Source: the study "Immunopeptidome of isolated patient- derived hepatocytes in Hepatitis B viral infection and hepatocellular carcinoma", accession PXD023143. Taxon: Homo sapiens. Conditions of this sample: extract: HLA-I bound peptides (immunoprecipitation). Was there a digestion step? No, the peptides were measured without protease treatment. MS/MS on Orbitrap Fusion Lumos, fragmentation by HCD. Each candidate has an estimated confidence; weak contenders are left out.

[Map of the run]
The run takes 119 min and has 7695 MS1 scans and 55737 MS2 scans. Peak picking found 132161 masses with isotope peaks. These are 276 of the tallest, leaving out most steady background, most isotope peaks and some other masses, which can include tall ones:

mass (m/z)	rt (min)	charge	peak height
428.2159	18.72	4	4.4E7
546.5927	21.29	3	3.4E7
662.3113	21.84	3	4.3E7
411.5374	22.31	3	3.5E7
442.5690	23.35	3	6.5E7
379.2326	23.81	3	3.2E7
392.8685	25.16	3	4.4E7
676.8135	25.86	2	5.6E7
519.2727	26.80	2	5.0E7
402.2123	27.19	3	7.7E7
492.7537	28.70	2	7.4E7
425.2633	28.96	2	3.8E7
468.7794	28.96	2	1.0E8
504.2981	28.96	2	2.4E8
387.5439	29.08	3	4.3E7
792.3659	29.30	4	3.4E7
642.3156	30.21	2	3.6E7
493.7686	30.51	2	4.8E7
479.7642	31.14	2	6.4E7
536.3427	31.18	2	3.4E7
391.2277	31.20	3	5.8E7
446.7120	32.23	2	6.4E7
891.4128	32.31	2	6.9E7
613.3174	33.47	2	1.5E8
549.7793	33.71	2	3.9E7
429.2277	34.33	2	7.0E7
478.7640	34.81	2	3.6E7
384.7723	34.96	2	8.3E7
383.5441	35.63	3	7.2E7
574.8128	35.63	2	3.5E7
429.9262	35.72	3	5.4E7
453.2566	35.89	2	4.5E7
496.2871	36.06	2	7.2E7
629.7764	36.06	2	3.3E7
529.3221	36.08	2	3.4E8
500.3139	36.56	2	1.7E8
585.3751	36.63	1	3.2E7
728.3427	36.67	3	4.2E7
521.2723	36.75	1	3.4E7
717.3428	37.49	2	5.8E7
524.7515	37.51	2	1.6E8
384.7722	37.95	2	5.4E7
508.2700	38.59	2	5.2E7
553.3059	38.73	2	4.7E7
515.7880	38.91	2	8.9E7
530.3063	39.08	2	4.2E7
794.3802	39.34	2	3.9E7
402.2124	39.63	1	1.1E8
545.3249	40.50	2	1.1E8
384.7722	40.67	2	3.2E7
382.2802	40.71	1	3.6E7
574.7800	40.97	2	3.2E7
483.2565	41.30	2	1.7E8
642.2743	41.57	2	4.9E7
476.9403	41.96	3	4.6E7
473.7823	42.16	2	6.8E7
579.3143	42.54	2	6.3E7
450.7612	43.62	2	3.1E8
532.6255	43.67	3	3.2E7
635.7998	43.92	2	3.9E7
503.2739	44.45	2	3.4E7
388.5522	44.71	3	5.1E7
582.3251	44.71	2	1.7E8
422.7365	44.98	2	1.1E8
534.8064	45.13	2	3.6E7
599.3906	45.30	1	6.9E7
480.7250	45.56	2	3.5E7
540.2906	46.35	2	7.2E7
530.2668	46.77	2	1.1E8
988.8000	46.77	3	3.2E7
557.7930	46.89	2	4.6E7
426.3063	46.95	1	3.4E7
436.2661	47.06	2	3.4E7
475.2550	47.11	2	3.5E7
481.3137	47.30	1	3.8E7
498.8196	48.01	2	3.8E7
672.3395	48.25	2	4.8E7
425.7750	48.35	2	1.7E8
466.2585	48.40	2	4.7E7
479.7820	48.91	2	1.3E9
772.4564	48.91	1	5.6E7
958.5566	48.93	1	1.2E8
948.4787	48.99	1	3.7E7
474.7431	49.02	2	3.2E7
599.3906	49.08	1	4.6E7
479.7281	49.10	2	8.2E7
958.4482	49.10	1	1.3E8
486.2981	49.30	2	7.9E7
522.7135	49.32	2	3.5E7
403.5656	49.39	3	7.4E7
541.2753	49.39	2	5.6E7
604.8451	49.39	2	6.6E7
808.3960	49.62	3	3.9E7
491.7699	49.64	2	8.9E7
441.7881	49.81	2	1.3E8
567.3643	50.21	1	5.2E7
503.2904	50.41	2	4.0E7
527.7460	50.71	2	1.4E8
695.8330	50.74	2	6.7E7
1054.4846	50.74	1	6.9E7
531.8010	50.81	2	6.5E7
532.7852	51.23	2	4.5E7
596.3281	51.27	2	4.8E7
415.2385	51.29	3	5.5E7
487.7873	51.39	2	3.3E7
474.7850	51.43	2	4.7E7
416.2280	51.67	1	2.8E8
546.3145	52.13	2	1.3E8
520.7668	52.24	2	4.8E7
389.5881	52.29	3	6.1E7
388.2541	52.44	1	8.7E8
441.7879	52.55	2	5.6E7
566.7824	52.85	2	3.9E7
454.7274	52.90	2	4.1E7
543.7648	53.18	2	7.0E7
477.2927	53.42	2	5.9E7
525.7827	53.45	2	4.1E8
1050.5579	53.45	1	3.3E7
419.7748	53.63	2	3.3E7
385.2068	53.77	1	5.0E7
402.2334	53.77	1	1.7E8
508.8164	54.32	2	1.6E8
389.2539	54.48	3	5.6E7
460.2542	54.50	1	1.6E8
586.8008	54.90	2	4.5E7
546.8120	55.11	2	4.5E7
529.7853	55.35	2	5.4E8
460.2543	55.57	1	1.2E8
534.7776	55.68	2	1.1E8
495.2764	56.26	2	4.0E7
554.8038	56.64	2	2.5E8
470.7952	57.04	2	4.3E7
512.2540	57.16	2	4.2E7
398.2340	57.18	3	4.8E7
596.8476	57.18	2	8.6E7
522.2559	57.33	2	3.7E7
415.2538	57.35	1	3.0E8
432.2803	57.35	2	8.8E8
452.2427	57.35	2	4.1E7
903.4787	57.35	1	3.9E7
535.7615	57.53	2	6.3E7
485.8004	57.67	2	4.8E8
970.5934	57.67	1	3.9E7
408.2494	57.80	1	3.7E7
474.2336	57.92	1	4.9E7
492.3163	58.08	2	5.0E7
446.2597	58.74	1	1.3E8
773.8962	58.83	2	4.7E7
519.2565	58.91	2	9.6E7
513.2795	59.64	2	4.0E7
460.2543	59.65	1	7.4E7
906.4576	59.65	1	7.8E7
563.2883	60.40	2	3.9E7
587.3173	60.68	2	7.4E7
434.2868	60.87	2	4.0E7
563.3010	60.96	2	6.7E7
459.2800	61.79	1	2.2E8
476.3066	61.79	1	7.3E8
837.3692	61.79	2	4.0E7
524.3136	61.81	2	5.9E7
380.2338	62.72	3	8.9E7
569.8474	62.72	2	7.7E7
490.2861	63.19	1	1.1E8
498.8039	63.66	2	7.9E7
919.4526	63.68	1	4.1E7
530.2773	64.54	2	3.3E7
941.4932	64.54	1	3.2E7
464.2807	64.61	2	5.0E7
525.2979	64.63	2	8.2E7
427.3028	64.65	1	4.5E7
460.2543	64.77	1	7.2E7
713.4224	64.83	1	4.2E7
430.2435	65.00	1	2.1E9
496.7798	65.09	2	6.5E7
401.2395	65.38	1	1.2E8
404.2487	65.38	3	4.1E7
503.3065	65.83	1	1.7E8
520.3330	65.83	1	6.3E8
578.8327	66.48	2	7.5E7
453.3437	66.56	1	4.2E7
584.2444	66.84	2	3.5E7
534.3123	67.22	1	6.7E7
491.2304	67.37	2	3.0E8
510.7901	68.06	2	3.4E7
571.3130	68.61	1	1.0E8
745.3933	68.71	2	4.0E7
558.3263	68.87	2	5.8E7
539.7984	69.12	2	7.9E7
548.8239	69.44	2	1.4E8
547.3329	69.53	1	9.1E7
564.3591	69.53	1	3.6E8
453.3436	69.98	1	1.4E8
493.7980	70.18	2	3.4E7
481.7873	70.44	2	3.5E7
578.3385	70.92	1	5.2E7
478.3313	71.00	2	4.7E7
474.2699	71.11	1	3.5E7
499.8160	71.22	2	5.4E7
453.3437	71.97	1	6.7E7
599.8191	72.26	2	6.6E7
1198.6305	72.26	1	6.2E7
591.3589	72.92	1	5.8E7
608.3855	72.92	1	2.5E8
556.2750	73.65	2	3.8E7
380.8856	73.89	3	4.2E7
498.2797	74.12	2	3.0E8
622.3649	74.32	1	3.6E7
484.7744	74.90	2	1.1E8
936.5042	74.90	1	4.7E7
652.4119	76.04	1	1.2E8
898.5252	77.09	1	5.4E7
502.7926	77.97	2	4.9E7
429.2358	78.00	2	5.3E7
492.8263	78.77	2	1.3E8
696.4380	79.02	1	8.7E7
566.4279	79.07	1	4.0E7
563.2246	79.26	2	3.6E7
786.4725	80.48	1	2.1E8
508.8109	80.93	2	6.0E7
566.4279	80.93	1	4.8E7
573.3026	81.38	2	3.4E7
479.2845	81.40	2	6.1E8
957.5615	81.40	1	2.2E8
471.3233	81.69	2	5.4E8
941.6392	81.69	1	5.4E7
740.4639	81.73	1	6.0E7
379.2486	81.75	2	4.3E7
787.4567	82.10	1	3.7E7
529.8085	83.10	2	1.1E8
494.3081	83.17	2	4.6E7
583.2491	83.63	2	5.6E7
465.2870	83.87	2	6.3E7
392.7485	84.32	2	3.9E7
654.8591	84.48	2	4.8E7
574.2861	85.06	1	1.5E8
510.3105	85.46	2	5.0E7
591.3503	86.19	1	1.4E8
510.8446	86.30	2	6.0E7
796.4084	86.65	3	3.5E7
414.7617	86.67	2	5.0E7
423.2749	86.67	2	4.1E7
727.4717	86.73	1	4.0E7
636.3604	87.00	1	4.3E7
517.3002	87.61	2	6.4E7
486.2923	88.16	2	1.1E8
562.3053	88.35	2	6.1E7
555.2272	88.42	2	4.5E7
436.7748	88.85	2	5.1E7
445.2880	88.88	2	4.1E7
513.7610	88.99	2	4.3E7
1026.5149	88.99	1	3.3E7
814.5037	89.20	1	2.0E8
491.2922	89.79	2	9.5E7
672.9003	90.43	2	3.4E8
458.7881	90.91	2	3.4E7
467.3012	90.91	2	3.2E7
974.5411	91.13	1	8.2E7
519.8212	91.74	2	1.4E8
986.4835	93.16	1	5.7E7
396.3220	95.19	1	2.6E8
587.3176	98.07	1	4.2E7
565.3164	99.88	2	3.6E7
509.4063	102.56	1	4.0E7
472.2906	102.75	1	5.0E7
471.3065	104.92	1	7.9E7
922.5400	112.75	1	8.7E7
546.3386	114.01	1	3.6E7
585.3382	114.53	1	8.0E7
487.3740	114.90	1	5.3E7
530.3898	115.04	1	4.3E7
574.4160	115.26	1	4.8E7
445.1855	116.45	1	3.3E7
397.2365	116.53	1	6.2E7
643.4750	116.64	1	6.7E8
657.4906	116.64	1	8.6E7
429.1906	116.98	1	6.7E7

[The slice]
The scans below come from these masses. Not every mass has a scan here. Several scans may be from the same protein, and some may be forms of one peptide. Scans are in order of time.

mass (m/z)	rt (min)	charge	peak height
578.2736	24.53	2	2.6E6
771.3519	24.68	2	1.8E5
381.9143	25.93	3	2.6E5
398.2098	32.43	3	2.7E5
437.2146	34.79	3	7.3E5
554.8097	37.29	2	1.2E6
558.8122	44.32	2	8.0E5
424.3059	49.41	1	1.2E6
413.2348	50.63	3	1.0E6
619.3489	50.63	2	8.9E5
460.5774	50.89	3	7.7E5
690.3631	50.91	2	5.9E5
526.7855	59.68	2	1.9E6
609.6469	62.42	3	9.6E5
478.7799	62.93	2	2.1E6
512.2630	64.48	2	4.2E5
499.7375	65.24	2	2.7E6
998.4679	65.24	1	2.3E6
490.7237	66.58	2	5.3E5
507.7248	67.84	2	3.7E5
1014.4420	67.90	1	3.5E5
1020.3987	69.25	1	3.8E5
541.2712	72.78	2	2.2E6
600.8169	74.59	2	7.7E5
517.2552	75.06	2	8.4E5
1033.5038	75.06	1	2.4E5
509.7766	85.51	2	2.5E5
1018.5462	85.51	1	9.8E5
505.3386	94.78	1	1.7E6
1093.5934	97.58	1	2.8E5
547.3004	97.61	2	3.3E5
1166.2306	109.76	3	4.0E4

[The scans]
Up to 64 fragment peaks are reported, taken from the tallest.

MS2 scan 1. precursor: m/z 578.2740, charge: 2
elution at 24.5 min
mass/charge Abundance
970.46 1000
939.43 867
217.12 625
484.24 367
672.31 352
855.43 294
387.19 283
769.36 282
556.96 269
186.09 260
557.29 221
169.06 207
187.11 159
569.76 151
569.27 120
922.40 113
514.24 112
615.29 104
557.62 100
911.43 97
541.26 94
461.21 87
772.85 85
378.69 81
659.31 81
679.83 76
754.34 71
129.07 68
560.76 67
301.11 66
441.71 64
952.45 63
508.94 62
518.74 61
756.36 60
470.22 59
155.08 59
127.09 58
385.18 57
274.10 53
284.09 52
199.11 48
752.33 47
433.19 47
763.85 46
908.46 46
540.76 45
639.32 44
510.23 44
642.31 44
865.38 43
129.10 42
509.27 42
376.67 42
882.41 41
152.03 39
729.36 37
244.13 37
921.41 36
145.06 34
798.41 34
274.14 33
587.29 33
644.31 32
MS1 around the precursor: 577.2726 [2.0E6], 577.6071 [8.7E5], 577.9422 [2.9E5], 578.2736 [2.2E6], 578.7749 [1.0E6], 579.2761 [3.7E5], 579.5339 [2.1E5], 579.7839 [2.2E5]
Interpreted peaks: none made
Top hit: no reliable match

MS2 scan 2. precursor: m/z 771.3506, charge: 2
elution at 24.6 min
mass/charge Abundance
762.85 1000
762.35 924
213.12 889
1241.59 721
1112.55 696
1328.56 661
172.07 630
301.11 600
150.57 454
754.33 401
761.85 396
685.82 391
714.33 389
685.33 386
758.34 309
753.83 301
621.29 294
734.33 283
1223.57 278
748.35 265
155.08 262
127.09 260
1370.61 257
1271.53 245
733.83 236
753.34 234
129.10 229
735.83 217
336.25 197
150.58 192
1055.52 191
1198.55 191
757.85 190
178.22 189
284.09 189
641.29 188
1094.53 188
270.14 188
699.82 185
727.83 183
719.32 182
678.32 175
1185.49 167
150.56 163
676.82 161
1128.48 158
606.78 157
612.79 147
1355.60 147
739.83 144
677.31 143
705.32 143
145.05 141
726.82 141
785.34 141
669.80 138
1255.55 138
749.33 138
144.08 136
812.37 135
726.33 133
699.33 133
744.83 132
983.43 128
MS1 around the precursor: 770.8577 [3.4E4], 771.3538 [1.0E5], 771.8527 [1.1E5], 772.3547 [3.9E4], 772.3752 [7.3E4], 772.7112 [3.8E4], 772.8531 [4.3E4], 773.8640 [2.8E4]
Interpreted peaks: none made
Top hit: no peptide assigned

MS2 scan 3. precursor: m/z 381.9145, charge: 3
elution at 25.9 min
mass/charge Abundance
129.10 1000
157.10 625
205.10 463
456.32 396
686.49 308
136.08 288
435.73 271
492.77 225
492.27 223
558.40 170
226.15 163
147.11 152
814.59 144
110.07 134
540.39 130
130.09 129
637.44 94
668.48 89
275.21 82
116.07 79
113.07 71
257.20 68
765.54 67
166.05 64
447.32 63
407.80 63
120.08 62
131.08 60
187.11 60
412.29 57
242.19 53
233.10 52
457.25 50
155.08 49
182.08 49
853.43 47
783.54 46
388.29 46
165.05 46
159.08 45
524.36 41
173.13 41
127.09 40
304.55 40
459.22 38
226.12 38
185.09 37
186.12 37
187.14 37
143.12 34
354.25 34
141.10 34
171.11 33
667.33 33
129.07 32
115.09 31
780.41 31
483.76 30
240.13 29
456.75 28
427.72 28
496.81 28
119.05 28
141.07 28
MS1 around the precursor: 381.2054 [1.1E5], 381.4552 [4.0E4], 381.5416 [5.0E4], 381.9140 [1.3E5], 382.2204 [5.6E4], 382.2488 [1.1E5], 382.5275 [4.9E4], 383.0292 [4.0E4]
Interpreted peaks: 147.11: y1 +K | 275.21: y2 +K | 388.29: y3 +L | 558.40: y5 +GI | 686.49: y6 +K | 814.59: y7 +K | 407.80: y7 2+ | 456.32: y8 2+ +P | 304.55: y8 3+ | 233.10: b2 +TM | 129.10: y1-H2O | 130.09: y1-NH3 | 257.20: y2-H2O | 205.10: a2 | 354.25: internal PKK | 412.29: internal KGIL | 524.36: internal PKKGI | 637.44: internal PKKGIL
Top hit: TMPKKGILKK
Certainty: 99%
Could also be: none in contention

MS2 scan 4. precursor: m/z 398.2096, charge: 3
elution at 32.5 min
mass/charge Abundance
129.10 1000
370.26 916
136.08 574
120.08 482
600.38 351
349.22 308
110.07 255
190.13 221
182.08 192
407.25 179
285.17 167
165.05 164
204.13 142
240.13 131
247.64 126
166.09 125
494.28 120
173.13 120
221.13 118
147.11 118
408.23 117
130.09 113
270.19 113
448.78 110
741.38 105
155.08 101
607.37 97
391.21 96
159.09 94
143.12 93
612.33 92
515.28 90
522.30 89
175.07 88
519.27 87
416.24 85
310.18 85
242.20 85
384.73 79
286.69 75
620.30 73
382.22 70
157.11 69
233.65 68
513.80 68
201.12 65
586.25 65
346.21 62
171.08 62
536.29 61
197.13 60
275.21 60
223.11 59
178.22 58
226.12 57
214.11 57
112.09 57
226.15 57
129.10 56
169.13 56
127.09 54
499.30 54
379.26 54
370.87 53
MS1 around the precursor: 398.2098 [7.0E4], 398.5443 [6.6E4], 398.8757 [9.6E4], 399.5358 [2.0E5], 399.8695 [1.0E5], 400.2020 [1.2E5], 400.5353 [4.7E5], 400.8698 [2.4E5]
Interpreted peaks: 182.08: y1 +Y | 310.18: y2 +K | 586.25: y4 +M(+15.99)E | 270.19: b2 +RI | 407.25: b3 +H | 204.13: b3 2+ | 494.28: b4 +S | 247.64: b4 2+ | 607.37: b5 +L | 127.09: b2-NH3 2+ | 242.20: a2 | 379.26: a3 | 110.07: H immonium | 112.09: R-NH3 immonium | 136.08: Y immonium
Top hit: RIHSLM(+15.99)EKY
Certainty: 99%
Could also be: none in contention

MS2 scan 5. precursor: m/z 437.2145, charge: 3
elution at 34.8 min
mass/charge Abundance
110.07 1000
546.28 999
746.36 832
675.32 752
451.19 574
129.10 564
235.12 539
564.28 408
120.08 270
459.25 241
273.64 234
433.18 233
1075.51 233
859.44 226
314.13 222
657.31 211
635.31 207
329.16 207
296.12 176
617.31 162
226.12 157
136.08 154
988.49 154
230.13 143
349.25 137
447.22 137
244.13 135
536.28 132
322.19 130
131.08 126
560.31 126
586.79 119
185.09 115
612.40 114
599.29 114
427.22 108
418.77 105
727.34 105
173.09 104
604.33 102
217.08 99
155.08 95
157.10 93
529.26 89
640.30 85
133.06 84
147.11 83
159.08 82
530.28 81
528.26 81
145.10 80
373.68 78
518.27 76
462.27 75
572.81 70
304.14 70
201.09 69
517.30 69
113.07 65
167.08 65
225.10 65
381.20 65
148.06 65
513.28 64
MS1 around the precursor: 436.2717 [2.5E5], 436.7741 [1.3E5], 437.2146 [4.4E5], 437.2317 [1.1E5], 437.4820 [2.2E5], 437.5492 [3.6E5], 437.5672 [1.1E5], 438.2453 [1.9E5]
Interpreted peaks: 322.19: y2 +RF | 459.25: y3 +H | 230.13: y3 2+ | 546.28: y4 +S | 273.64: y4 2+ | 675.32: y5 +E | 746.36: y6 +A | 373.68: y6 2+ | 859.44: y7 +I | 988.49: y8 +E | 1075.51: y9 +S | 586.79: y10 2+ +P | 235.12: b2 +HP | 451.19: b4 +SE | 564.28: b5 +I | 635.31: b6 +A | 529.26: y4-NH3 | 657.31: y5-H2O | 329.16: y5-H2O 2+ | 304.14: b3-H2O | 433.18: b4-H2O | 617.31: b6-H2O | 536.28: a5 | 157.10: internal PS-CO | 167.08: internal PS-H2O | 173.09: internal AE-CO | 185.09: internal PS | 201.09: internal AE | 217.08: internal SE | 225.10: internal SH | 296.12: internal PSE-H2O | 314.13: internal PSE | 381.20: internal SHR | 427.22: internal PSEI | 110.07: H immonium | 120.08: F immonium
Top hit: HPSEIAESHRF
Certainty: 99%
Could also be: none in contention

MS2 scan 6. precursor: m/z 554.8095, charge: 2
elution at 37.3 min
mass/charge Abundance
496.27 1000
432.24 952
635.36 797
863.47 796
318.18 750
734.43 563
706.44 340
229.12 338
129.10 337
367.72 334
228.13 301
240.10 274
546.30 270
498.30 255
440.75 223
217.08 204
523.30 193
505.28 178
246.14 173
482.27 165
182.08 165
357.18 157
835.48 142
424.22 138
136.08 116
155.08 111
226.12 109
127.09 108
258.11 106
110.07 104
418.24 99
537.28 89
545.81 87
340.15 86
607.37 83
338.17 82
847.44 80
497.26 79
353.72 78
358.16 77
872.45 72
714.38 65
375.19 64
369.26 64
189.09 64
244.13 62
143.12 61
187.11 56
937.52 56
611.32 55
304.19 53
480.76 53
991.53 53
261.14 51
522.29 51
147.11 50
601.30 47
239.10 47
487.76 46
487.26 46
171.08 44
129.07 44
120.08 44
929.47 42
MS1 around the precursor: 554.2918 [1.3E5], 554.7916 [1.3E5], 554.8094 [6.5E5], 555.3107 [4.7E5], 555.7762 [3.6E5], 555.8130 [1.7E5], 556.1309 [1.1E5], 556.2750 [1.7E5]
Interpreted peaks: 246.14: y2 +QV | 375.19: y3 +E | 611.32: y5 +HV | 369.26: b3 +RVI | 498.30: b4 +E | 635.36: b5 +H | 318.18: b5 2+ | 734.43: b6 +V | 367.72: b6 2+ | 863.47: b7 +E | 432.24: b7 2+ | 991.53: b8 +Q | 496.27: b8 2+ | 228.13: y2-H2O | 229.12: y2-NH3 | 357.18: y3-H2O | 358.16: y3-NH3 | 487.26: b8-H2O 2+ | 487.76: b8-NH3 2+ | 607.37: a5 | 706.44: a6 | 835.48: a7 | 546.30: p-NH3 2+ | 240.10: internal EQ-H2O | 258.11: internal EQ | 110.07: H immonium
Top hit: RVIEHVEQV
Certainty: 99%
Could also be: none in contention

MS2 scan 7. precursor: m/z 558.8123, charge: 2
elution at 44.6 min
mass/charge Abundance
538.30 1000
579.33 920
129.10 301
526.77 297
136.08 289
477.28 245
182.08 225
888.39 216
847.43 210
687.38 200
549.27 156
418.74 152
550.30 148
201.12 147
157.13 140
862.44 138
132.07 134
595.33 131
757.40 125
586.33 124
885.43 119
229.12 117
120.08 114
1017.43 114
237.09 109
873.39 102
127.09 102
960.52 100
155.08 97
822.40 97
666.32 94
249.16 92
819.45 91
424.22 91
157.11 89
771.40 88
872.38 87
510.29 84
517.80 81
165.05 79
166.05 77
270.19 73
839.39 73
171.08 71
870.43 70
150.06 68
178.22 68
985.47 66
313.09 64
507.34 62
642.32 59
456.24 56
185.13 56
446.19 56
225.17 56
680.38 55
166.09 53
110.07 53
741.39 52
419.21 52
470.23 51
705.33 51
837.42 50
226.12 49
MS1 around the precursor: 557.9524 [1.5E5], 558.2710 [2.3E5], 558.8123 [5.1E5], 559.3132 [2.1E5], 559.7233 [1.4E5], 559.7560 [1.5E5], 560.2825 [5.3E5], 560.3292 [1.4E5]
Interpreted peaks: 182.08: y1 +Y | 538.30: y4 +TRV | 847.43: y7 +PPD | 424.22: y7 2+ | 960.52: y8 +L | 270.19: b2 +RL | 579.33: b5 +PPD | 680.38: b6 +T | 418.74: b7 2+ +R | 819.45: b7-NH3 | 550.30: p-NH3 2+ | 136.08: Y immonium
Top hit: RLPPDTRVY
Certainty: 99%
Could also be: none in contention

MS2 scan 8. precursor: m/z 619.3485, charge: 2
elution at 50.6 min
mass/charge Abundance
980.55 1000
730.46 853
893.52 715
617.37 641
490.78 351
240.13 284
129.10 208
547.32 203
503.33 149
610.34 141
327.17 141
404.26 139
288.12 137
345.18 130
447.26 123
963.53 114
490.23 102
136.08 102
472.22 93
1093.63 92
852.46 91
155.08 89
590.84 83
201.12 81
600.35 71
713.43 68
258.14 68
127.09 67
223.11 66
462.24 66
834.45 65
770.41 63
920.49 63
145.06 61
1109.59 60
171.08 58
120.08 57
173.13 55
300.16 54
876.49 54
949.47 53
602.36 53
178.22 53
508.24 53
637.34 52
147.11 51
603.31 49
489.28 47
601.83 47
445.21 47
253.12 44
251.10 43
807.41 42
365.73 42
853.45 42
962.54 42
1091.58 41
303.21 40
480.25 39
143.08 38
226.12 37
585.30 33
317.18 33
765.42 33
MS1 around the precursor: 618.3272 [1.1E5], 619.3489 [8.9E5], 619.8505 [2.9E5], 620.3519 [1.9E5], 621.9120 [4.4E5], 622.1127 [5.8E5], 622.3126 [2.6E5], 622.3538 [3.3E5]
Interpreted peaks: 147.11: y1 +K | 303.21: y2 +R | 404.26: y3 +T | 503.33: y4 +V | 617.37: y5 +N | 730.46: y6 +L | 365.73: y6 2+ | 893.52: y7 +Y | 447.26: y7 2+ | 980.55: y8 +S | 490.78: y8 2+ | 1093.63: y9 +L | 547.32: y9 2+ | 590.84: y10 2+ +S | 145.06: b2 +GS | 258.14: b3 +L | 345.18: b4 +S | 508.24: b5 +Y | 1091.58: b10 | 129.10: y1-H2O | 600.35: y5-NH3 | 713.43: y6-NH3 | 876.49: y7-NH3 | 962.54: y8-H2O | 963.53: y8-NH3 | 240.13: b3-H2O | 327.17: b4-H2O | 490.23: b5-H2O | 603.31: b6-H2O | 317.18: a4 | 480.25: a5 | 610.34: p-H2O 2+ | 173.13: internal SL-CO | 201.12: internal SL | 223.11: internal SY-CO | 251.10: internal SY | 136.08: Y immonium
Top hit: GSLSYLNVTRK
Certainty: 99%
Could also be: none in contention

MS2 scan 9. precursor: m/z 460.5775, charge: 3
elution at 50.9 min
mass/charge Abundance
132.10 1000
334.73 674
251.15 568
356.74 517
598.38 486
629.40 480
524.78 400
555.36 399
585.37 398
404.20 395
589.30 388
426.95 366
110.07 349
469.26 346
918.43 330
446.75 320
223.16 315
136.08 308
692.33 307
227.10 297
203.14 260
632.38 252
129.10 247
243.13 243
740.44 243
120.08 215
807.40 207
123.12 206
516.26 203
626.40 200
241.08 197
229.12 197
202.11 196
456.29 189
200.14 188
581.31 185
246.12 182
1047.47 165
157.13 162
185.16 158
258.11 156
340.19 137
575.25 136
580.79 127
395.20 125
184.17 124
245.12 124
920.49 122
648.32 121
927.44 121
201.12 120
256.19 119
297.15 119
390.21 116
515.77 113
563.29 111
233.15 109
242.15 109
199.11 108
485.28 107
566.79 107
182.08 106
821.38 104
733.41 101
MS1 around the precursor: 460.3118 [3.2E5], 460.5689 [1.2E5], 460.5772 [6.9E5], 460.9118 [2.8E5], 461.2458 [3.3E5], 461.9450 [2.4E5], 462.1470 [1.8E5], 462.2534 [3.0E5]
Interpreted peaks: 132.10: y1 +L | 203.14: y2 +A | 251.15: b2 +HL | 581.31: b5 +SKD | 807.40: b7 +PE | 404.20: b7 2+ | 920.49: b8 +I | 524.78: b9 2+ +Q | 589.30: b10 2+ +E | 563.29: b5-H2O | 395.20: b7-H2O 2+ | 515.77: b9-H2O 2+ | 516.26: b9-NH3 2+ | 580.79: b10-NH3 2+ | 223.16: a2 | 340.19: internal PEI | 110.07: H immonium
Top hit: HLSKDPEIQEAL
Certainty: 99%
Could also be: none in contention
Probably co-isolated: RSIVVANY, 2+, precursor 461.26. Ions: 182.08: y1 | 456.29: b4 | 555.36: b5 | 626.40: b6 | 740.44: b7

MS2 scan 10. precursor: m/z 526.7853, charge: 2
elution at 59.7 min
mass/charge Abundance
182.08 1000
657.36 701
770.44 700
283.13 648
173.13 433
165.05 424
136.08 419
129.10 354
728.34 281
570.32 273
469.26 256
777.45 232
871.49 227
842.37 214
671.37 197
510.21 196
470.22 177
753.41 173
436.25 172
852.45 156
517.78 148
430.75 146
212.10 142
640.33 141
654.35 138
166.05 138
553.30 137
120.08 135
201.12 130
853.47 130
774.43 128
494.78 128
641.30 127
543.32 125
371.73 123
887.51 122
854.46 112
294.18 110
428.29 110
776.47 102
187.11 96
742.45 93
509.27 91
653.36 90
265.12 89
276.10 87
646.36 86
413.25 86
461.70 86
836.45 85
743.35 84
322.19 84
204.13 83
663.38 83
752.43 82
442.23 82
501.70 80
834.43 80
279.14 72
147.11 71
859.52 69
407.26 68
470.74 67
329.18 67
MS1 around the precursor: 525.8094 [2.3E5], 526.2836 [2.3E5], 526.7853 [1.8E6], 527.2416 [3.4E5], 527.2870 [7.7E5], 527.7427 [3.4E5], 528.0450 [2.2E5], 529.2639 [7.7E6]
Interpreted peaks: 182.08: y1 +Y | 283.13: y2 +T | 852.45: y7 | 201.12: b2 +SL | 428.29: b4 +KV | 543.32: b5 +D | 657.36: b6 +N | 329.18: b6 2+ | 770.44: b7 +L | 871.49: b8 +T | 436.25: b8 2+ | 265.12: y2-H2O | 834.43: y7-H2O | 640.33: b6-NH3 | 752.43: b7-H2O | 753.41: b7-NH3 | 853.47: b8-H2O | 854.46: b8-NH3 | 173.13: a2 | 742.45: a7 | 517.78: p-H2O 2+ | 442.23: internal VDNL | 136.08: Y immonium
Top hit: SLKVDNLTY
Certainty: 99%
Could also be: none in contention

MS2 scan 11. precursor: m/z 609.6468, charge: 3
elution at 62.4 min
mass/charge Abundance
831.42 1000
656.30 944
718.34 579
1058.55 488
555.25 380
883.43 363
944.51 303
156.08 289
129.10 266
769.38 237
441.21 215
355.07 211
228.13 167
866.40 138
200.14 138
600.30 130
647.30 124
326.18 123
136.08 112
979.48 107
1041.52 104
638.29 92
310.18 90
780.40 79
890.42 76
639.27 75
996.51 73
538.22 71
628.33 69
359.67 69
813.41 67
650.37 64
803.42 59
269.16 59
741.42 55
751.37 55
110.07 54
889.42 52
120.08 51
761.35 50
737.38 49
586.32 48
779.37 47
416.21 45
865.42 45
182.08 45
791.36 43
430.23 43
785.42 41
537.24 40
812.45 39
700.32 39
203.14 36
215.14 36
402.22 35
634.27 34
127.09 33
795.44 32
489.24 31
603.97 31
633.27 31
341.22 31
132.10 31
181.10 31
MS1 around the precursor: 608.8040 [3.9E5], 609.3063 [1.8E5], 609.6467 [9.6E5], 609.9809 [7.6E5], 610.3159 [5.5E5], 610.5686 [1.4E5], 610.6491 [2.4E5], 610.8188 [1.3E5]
Interpreted peaks: 132.10: y1 +L | 718.34: y7 | 831.42: y8 +L | 944.51: y9 +L | 1058.55: y10 +N | 656.30: b6 | 769.38: b7 +I | 883.43: b8 +N | 996.51: b9 +L | 228.13: y2-H2O | 700.32: y7-H2O | 813.41: y8-H2O | 1041.52: y10-NH3 | 638.29: b6-H2O | 639.27: b6-NH3 | 751.37: b7-H2O | 865.42: b8-H2O | 866.40: b8-NH3 | 979.48: b9-NH3 | 603.97: p-NH3 3+ | 215.14: internal LT | 341.22: internal INL
Top hit: NEVANQINLLTADGQNL
Certainty: 75%
Could also be: none in contention

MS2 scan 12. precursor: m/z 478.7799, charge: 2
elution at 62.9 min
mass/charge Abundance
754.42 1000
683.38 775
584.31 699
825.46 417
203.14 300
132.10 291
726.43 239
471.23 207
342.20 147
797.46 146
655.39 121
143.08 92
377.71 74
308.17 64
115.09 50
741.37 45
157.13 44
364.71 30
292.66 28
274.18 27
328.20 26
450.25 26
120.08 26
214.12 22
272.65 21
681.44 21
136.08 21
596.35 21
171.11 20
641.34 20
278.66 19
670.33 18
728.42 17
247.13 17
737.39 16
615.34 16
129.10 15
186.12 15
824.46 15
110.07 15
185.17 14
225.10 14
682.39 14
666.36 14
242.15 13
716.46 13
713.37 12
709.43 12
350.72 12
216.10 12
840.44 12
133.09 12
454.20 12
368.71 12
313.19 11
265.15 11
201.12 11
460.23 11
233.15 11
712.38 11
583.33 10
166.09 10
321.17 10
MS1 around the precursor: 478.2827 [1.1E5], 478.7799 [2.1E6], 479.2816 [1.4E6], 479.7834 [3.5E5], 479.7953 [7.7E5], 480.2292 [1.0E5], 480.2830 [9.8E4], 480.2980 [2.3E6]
Interpreted peaks: 132.10: y1 +L | 203.14: y2 +A | 274.18: y3 +A | 471.23: b4 | 584.31: b5 +I | 292.66: b5 2+ | 683.38: b6 +V | 342.20: b6 2+ | 754.42: b7 +A | 377.71: b7 2+ | 825.46: b8 +A | 454.20: b4-NH3 | 666.36: b6-NH3 | 737.39: b7-NH3 | 368.71: b7-H2O 2+ | 655.39: a6 | 726.43: a7 | 797.46: a8 | 115.09: internal AA-CO | 143.08: internal AA | 171.11: internal VA | 242.15: internal VAA
Top hit: RQADIVAAL
Certainty: 99%
Could also be: none in contention

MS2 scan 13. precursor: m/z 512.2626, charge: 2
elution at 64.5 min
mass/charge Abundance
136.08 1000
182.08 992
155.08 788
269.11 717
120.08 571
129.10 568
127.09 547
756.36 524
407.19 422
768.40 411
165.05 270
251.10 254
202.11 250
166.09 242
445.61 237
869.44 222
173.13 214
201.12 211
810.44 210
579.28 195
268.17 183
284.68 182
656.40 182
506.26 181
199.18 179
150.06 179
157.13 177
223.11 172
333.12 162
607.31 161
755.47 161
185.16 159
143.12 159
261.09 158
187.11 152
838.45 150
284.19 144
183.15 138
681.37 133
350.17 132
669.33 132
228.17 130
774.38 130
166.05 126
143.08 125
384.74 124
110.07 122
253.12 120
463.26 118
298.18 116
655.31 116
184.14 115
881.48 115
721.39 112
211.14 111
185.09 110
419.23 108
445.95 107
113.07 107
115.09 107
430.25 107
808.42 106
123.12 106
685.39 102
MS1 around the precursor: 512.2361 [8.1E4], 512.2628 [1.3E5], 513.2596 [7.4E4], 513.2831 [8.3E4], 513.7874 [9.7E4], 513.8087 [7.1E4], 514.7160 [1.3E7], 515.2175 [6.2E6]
Interpreted peaks: 150.06: y1 +M | 407.19: y3 +KE | 506.26: y4 +V | 669.33: y5 +Y | 756.36: y6 +S | 869.44: y7 +L | 155.08: b2 +GP | 268.17: b3 +L | 261.09: y2-H2O | 127.09: a2 | 298.18: internal PLS | 350.17: internal SYV | 463.26: internal LSYV | 136.08: Y immonium
Top hit: GPLSYVKEM
Certainty: 99%
Could also be: none in contention

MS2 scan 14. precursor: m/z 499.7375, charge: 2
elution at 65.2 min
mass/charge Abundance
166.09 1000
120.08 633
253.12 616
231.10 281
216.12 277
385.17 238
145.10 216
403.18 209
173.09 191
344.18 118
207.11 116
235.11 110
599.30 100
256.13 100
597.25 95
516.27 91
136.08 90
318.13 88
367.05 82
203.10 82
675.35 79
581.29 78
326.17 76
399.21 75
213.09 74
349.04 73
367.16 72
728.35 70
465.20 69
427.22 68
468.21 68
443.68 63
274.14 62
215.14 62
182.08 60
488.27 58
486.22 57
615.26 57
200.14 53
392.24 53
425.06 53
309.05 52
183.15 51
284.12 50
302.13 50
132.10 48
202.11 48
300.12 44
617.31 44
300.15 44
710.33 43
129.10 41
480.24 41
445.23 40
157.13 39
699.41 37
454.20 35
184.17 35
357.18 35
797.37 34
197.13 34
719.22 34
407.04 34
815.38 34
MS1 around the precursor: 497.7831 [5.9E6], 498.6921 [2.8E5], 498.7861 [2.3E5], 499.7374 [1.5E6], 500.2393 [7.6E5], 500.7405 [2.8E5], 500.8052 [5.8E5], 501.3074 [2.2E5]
Interpreted peaks: 166.09: y1 +F | 253.12: y2 +S | 173.09: b2 +TA | 274.14: b3 +T | 403.18: b4 +E | 516.27: b5 +I | 617.31: b6 +T | 235.11: y2-H2O | 465.20: y4-H2O | 256.13: b3-H2O | 385.17: b4-H2O | 599.30: b6-H2O | 728.35: b7-H2O | 815.38: b8-H2O | 145.10: a2 | 488.27: a5 | 197.13: internal IT-H2O | 203.10: internal TE-CO | 213.09: internal TE-H2O | 215.14: internal IT | 231.10: internal TE | 284.12: internal ATE-H2O | 300.12: internal TES-H2O | 302.13: internal ATE | 318.13: internal TES | 326.17: internal TEI-H2O | 344.18: internal TEI | 445.23: internal TEIT | 120.08: F immonium
Top hit: TATEITESF
Certainty: 99%
Could also be: none in contention

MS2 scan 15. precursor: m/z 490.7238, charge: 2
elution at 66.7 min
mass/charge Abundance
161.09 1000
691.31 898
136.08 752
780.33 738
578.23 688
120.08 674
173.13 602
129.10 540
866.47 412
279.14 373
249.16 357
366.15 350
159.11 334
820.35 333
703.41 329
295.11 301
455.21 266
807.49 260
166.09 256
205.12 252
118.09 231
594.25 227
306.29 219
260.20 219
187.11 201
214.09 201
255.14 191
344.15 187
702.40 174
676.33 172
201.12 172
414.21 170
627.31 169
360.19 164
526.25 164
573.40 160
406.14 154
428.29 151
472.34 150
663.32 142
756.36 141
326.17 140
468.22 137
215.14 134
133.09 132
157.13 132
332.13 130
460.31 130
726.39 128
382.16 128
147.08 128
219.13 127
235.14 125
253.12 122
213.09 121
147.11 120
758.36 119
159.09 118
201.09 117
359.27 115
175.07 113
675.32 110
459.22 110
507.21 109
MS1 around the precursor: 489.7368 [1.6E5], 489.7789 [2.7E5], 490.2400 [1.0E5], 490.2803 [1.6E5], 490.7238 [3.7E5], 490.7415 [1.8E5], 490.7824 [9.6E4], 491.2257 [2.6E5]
Interpreted peaks: 161.09: y2 +AA | 295.11: b2 +FM(+15.99) | 366.15: b3 +A | 578.23: b5 +PD | 691.31: b6 +I | 820.35: b7 +E | 627.31: b6-CH4SO | 756.36: b7-CH4SO | 663.32: a6 | 326.17: internal PDI | 455.21: internal PDIE | 526.25: internal PDIEA | 120.08: F immonium
Top hit: FM(+15.99)APDIEAA
Certainty: 80%
Could also be: none in contention

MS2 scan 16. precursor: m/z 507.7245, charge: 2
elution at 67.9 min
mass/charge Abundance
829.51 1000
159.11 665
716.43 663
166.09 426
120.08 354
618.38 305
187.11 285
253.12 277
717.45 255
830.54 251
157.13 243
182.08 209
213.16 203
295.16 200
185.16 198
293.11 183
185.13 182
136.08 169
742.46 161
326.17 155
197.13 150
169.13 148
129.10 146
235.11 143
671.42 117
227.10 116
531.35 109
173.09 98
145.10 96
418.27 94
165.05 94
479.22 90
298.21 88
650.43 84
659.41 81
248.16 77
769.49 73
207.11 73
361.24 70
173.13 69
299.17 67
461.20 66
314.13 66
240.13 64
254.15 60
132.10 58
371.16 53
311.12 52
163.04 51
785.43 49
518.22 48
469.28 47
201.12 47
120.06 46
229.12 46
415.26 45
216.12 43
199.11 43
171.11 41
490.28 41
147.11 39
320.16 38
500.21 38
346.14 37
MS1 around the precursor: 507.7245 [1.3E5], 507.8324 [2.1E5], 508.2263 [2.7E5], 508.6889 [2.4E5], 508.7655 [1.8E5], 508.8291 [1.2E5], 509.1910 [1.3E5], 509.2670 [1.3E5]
Interpreted peaks: 166.09: y1 +F | 253.12: y2 +S | 479.22: y4 +PE | 173.09: b2 +TA | 320.16: b3 +F | 235.11: y2-H2O | 461.20: y4-H2O | 518.22: b5-H2O | 145.10: a2 | 120.08: F immonium
Top hit: TAFSEPESF
Certainty: 99%
Could also be: none in contention

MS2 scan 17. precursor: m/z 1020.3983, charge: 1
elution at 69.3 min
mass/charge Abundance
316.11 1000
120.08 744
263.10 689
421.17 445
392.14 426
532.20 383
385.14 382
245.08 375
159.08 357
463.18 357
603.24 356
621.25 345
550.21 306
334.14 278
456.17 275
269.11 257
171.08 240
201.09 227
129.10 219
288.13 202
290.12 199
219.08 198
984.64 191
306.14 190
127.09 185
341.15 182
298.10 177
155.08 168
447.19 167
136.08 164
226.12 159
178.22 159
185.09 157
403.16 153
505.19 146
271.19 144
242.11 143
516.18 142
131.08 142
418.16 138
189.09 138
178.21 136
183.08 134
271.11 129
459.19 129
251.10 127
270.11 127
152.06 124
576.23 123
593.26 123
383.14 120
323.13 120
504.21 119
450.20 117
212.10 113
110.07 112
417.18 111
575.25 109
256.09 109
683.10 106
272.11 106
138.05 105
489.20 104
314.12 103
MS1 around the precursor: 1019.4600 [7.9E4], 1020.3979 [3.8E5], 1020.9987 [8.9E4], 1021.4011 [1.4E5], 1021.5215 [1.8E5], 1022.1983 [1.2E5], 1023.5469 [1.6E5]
Interpreted peaks: 269.11: y2 +SY | 159.08: b2 +SA | 306.14: b3 +F | 421.17: b4 +D | 550.21: b5 +E | 621.25: b6 +A | 251.10: y2-H2O | 403.16: b4-H2O | 532.20: b5-H2O | 603.24: b6-H2O | 131.08: a2 | 593.26: a6 | 272.11: internal AMS-H2O | 290.12: internal AMS | 298.10: internal DEA-H2O | 316.11: internal DEA | 334.14: internal AFD | 392.14: internal FDE | 463.18: internal AFDE | 120.08: F immonium | 136.08: Y immonium
Top hit: SAFDEAMSY
Certainty: 99%
Could also be: none in contention

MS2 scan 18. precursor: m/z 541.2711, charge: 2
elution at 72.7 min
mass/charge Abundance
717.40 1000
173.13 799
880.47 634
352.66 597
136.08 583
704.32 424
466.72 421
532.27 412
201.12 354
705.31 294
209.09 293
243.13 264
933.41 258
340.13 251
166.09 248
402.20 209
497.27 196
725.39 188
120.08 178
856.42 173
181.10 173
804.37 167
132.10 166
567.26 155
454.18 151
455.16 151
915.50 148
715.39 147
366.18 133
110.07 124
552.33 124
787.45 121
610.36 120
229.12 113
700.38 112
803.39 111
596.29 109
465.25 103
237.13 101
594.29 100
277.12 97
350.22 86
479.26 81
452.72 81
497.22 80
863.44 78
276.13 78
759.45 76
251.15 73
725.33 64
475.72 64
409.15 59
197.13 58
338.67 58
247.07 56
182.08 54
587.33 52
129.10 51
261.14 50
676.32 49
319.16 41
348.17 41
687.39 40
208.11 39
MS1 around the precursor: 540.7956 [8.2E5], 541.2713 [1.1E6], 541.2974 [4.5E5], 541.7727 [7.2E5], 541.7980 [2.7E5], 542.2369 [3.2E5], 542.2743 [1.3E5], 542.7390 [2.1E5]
Interpreted peaks: 132.10: y1 +L | 261.14: y2 +E | 497.27: y4 +HV | 610.36: y5 +I | 725.39: y6 +D | 856.42: y7 +M | 475.72: b8 2+ | 243.13: y2-H2O | 479.26: y4-H2O | 208.11: b2-H2O | 209.09: b2-NH3 | 340.13: b3-NH3 | 454.18: b4-H2O | 455.16: b4-NH3 | 567.26: b5-H2O | 704.32: b6-H2O | 705.31: b6-NH3 | 352.66: b6-H2O 2+ | 803.39: b7-H2O | 804.37: b7-NH3 | 402.20: b7-H2O 2+ | 933.41: b8-NH3 | 466.72: b8-H2O 2+ | 532.27: p-H2O 2+ | 201.12: internal DI-CO | 229.12: internal DI | 237.13: internal HV | 247.07: internal MD | 251.15: internal IH | 350.22: internal IHV | 366.18: internal DIH | 465.25: internal DIHV | 497.22: internal MDIH | 110.07: H immonium
Top hit: QPMDIHVEL
Certainty: 99%
Could also be: none in contention

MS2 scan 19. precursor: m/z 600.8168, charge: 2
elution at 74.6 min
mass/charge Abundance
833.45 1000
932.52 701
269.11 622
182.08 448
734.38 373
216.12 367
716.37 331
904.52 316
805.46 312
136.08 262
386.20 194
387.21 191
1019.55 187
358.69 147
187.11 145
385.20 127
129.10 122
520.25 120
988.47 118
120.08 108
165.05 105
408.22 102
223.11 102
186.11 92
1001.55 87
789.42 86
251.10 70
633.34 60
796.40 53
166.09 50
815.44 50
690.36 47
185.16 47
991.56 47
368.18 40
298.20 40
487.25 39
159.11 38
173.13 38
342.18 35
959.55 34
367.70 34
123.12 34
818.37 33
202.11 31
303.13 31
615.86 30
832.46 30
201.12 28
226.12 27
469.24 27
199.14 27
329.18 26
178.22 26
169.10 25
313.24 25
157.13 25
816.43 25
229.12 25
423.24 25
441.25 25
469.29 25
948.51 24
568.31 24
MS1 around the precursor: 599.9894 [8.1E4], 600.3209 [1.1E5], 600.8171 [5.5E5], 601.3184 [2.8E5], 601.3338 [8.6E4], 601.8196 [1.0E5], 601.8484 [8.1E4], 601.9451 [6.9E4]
Interpreted peaks: 182.08: y1 +Y | 269.11: y2 +S | 368.18: y3 +V | 520.25: b4 | 633.34: b5 +L | 734.38: b6 +T | 367.70: b6 2+ | 833.45: b7 +V | 932.52: b8 +V | 1019.55: b9 +S | 251.10: y2-H2O | 387.21: b3-H2O | 716.37: b6-H2O | 358.69: b6-H2O 2+ | 815.44: b7-H2O | 408.22: b7-H2O 2+ | 1001.55: b9-H2O | 805.46: a7 | 904.52: a8 | 991.56: a9 | 159.11: internal VS-CO | 169.10: internal VS-H2O | 173.13: internal TV-CO | 187.11: internal VS | 199.14: internal VV | 201.12: internal TV | 229.12: internal DL | 120.08: F immonium | 136.08: Y immonium
Top hit: RTFDLTVVSY
Certainty: 99%
Could also be: none in contention

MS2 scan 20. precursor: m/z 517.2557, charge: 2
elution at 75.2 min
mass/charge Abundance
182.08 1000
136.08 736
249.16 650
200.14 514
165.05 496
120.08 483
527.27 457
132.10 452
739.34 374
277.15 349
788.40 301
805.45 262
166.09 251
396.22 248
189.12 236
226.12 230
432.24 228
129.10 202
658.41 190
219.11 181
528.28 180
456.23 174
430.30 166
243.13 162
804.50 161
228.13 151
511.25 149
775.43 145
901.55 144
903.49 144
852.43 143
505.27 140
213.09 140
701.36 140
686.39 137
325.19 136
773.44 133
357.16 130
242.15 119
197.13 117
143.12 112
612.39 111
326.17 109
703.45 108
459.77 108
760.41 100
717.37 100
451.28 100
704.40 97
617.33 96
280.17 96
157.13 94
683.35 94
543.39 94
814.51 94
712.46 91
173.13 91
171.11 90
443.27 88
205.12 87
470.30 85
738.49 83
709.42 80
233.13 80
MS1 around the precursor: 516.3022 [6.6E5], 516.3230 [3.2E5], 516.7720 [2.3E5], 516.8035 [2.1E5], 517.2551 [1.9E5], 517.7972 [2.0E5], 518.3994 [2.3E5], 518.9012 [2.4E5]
Interpreted peaks: 182.08: y1 +Y | 357.16: b3 +MPQ | 456.23: b4 +V | 527.27: b5 +A | 739.34: b7 +PD | 852.43: b8 +L | 277.15: y2-H2O | 325.19: internal PQV | 326.17: internal PDL | 396.22: internal PQVA | 136.08: Y immonium
Top hit: MPQVAPDLY
Certainty: 98%
Could also be: none in contention

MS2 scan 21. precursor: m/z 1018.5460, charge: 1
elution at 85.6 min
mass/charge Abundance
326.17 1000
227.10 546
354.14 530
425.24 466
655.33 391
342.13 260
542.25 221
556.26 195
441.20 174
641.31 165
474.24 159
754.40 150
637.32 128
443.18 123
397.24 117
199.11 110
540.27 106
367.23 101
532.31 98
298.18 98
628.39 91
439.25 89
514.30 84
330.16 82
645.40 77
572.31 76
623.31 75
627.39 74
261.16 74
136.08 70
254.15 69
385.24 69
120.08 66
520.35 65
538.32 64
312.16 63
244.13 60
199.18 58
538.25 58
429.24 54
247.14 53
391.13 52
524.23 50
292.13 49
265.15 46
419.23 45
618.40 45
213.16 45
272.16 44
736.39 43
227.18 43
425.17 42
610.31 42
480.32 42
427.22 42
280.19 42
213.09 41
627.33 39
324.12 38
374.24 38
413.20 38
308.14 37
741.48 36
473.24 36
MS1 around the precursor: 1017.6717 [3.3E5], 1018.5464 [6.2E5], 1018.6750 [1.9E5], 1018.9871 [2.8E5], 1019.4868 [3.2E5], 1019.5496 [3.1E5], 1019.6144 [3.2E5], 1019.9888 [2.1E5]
Interpreted peaks: 265.15: y2 +FV | 330.16: b3 +ITD | 427.22: b4 +P | 556.26: b5 +E | 655.33: b6 +V | 754.40: b7 +V | 247.14: y2-H2O | 538.25: b5-H2O | 637.32: b6-H2O | 736.39: b7-H2O | 627.33: a6 | 120.08: F immonium
Top hit: ITDPEVVFV
Certainty: 99%
Could also be: none in contention

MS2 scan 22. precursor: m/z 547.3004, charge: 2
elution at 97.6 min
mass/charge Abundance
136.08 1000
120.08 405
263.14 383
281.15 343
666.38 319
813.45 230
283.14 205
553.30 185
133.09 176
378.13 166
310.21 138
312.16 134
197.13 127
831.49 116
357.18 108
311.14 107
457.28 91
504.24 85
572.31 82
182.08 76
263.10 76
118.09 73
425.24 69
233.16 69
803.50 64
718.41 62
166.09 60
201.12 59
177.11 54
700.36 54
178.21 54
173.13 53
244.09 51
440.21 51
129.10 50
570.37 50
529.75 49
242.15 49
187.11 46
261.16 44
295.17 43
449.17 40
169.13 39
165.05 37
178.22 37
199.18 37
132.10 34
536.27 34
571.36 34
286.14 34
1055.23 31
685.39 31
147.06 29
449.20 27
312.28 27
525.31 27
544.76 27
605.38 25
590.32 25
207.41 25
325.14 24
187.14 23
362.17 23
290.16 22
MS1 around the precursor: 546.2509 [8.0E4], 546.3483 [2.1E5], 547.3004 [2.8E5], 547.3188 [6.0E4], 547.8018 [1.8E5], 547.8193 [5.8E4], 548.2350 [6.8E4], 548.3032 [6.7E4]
Interpreted peaks: 118.09: y1 +V | 281.15: y2 +Y | 242.15: b2 +IQ | 357.18: b3 +D | 553.30: b5 +PV | 666.38: b6 +I | 813.45: b7 +F | 263.14: y2-H2O | 536.27: b5-NH3 | 169.13: internal PV-CO | 197.13: internal PV | 233.16: internal IF-CO | 244.09: internal QD | 261.16: internal IF | 283.14: internal FY-CO | 310.21: internal PVI | 311.14: internal FY | 312.16: internal DPV | 425.24: internal DPVI | 440.21: internal QDPV | 457.28: internal PVIF | 120.08: F immonium | 136.08: Y immonium
Top hit: IQDPVIFYV
Certainty: 99%
Could also be: none in contention

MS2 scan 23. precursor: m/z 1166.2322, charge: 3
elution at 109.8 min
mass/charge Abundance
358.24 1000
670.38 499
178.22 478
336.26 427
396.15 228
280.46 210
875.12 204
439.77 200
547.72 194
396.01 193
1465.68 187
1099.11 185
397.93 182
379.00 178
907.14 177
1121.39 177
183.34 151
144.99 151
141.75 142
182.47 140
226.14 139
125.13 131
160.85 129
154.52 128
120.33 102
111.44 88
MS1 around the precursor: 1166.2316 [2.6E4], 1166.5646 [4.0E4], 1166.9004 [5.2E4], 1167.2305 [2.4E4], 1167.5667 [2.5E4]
Interpreted peaks: none made
Top hit: unassigned

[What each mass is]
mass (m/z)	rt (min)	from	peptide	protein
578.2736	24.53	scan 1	unknown	-
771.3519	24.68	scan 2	unknown	-
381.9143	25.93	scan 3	TMPKKGILKK	NUAK1
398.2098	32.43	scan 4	RIHSLM(+15.99)EKY	DDX60
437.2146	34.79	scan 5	HPSEIAESHRF	HAL
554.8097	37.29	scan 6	RVIEHVEQV	HAL
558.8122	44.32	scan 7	RLPPDTRVY	HAGH
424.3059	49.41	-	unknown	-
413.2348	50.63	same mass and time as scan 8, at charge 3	GSLSYLNVTRK	CTSD
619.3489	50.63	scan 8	GSLSYLNVTRK	CTSD
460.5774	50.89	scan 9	HLSKDPEIQEAL	CYP27A1
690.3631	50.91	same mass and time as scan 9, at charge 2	HLSKDPEIQEAL	CYP27A1
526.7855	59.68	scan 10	SLKVDNLTY	SRSF2
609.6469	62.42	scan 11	NEVANQINLLTADGQNL (uncertain)	-
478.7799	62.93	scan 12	RQADIVAAL	HAL
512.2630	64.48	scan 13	GPLSYVKEM	SC5D
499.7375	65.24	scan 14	TATEITESF	VPS13C
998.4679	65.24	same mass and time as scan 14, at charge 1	TATEITESF	VPS13C
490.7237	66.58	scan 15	FM(+15.99)APDIEAA (uncertain)	HAL, if the peptide is right
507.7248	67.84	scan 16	TAFSEPESF	CYP27A1
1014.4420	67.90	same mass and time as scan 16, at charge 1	TAFSEPESF	CYP27A1
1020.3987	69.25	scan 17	SAFDEAMSY	MED6
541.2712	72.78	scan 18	QPMDIHVEL	VPS13C
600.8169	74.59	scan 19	RTFDLTVVSY	VPS13C
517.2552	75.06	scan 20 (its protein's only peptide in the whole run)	MPQVAPDLY	ARMT1 (rests on one peptide)
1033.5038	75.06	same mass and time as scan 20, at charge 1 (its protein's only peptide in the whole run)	MPQVAPDLY	ARMT1 (rests on one peptide)
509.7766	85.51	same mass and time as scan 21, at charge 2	ITDPEVVFV	VPS13C
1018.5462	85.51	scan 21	ITDPEVVFV	VPS13C
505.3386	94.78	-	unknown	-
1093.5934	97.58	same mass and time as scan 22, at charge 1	IQDPVIFYV	ADGRG6
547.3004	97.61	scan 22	IQDPVIFYV	ADGRG6
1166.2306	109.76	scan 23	unknown	-

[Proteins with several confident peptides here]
- Scans 5, 6 and 12: 3 peptides of Histidine ammonia-lyase (HAL, P42357). These scans cover residues 328-336, 377-387 and 544-552 of its 657 residues. Scan 15 may belong here too.
- Scans 9 and 16: 2 peptides of Sterol 26-hydroxylase, mitochondrial (CYP27A1, Q02318). These scans cover residues 350-361 and 436-444 of its 531 residues.
- Scans 14, 18, 19 and 21: 4 peptides of Intermembrane lipid transfer protein VPS13C (VPS13C, Q709C8). These scans cover residues 782-790, 949-958, 2109-2117 and 2256-2264 of its 3753 residues.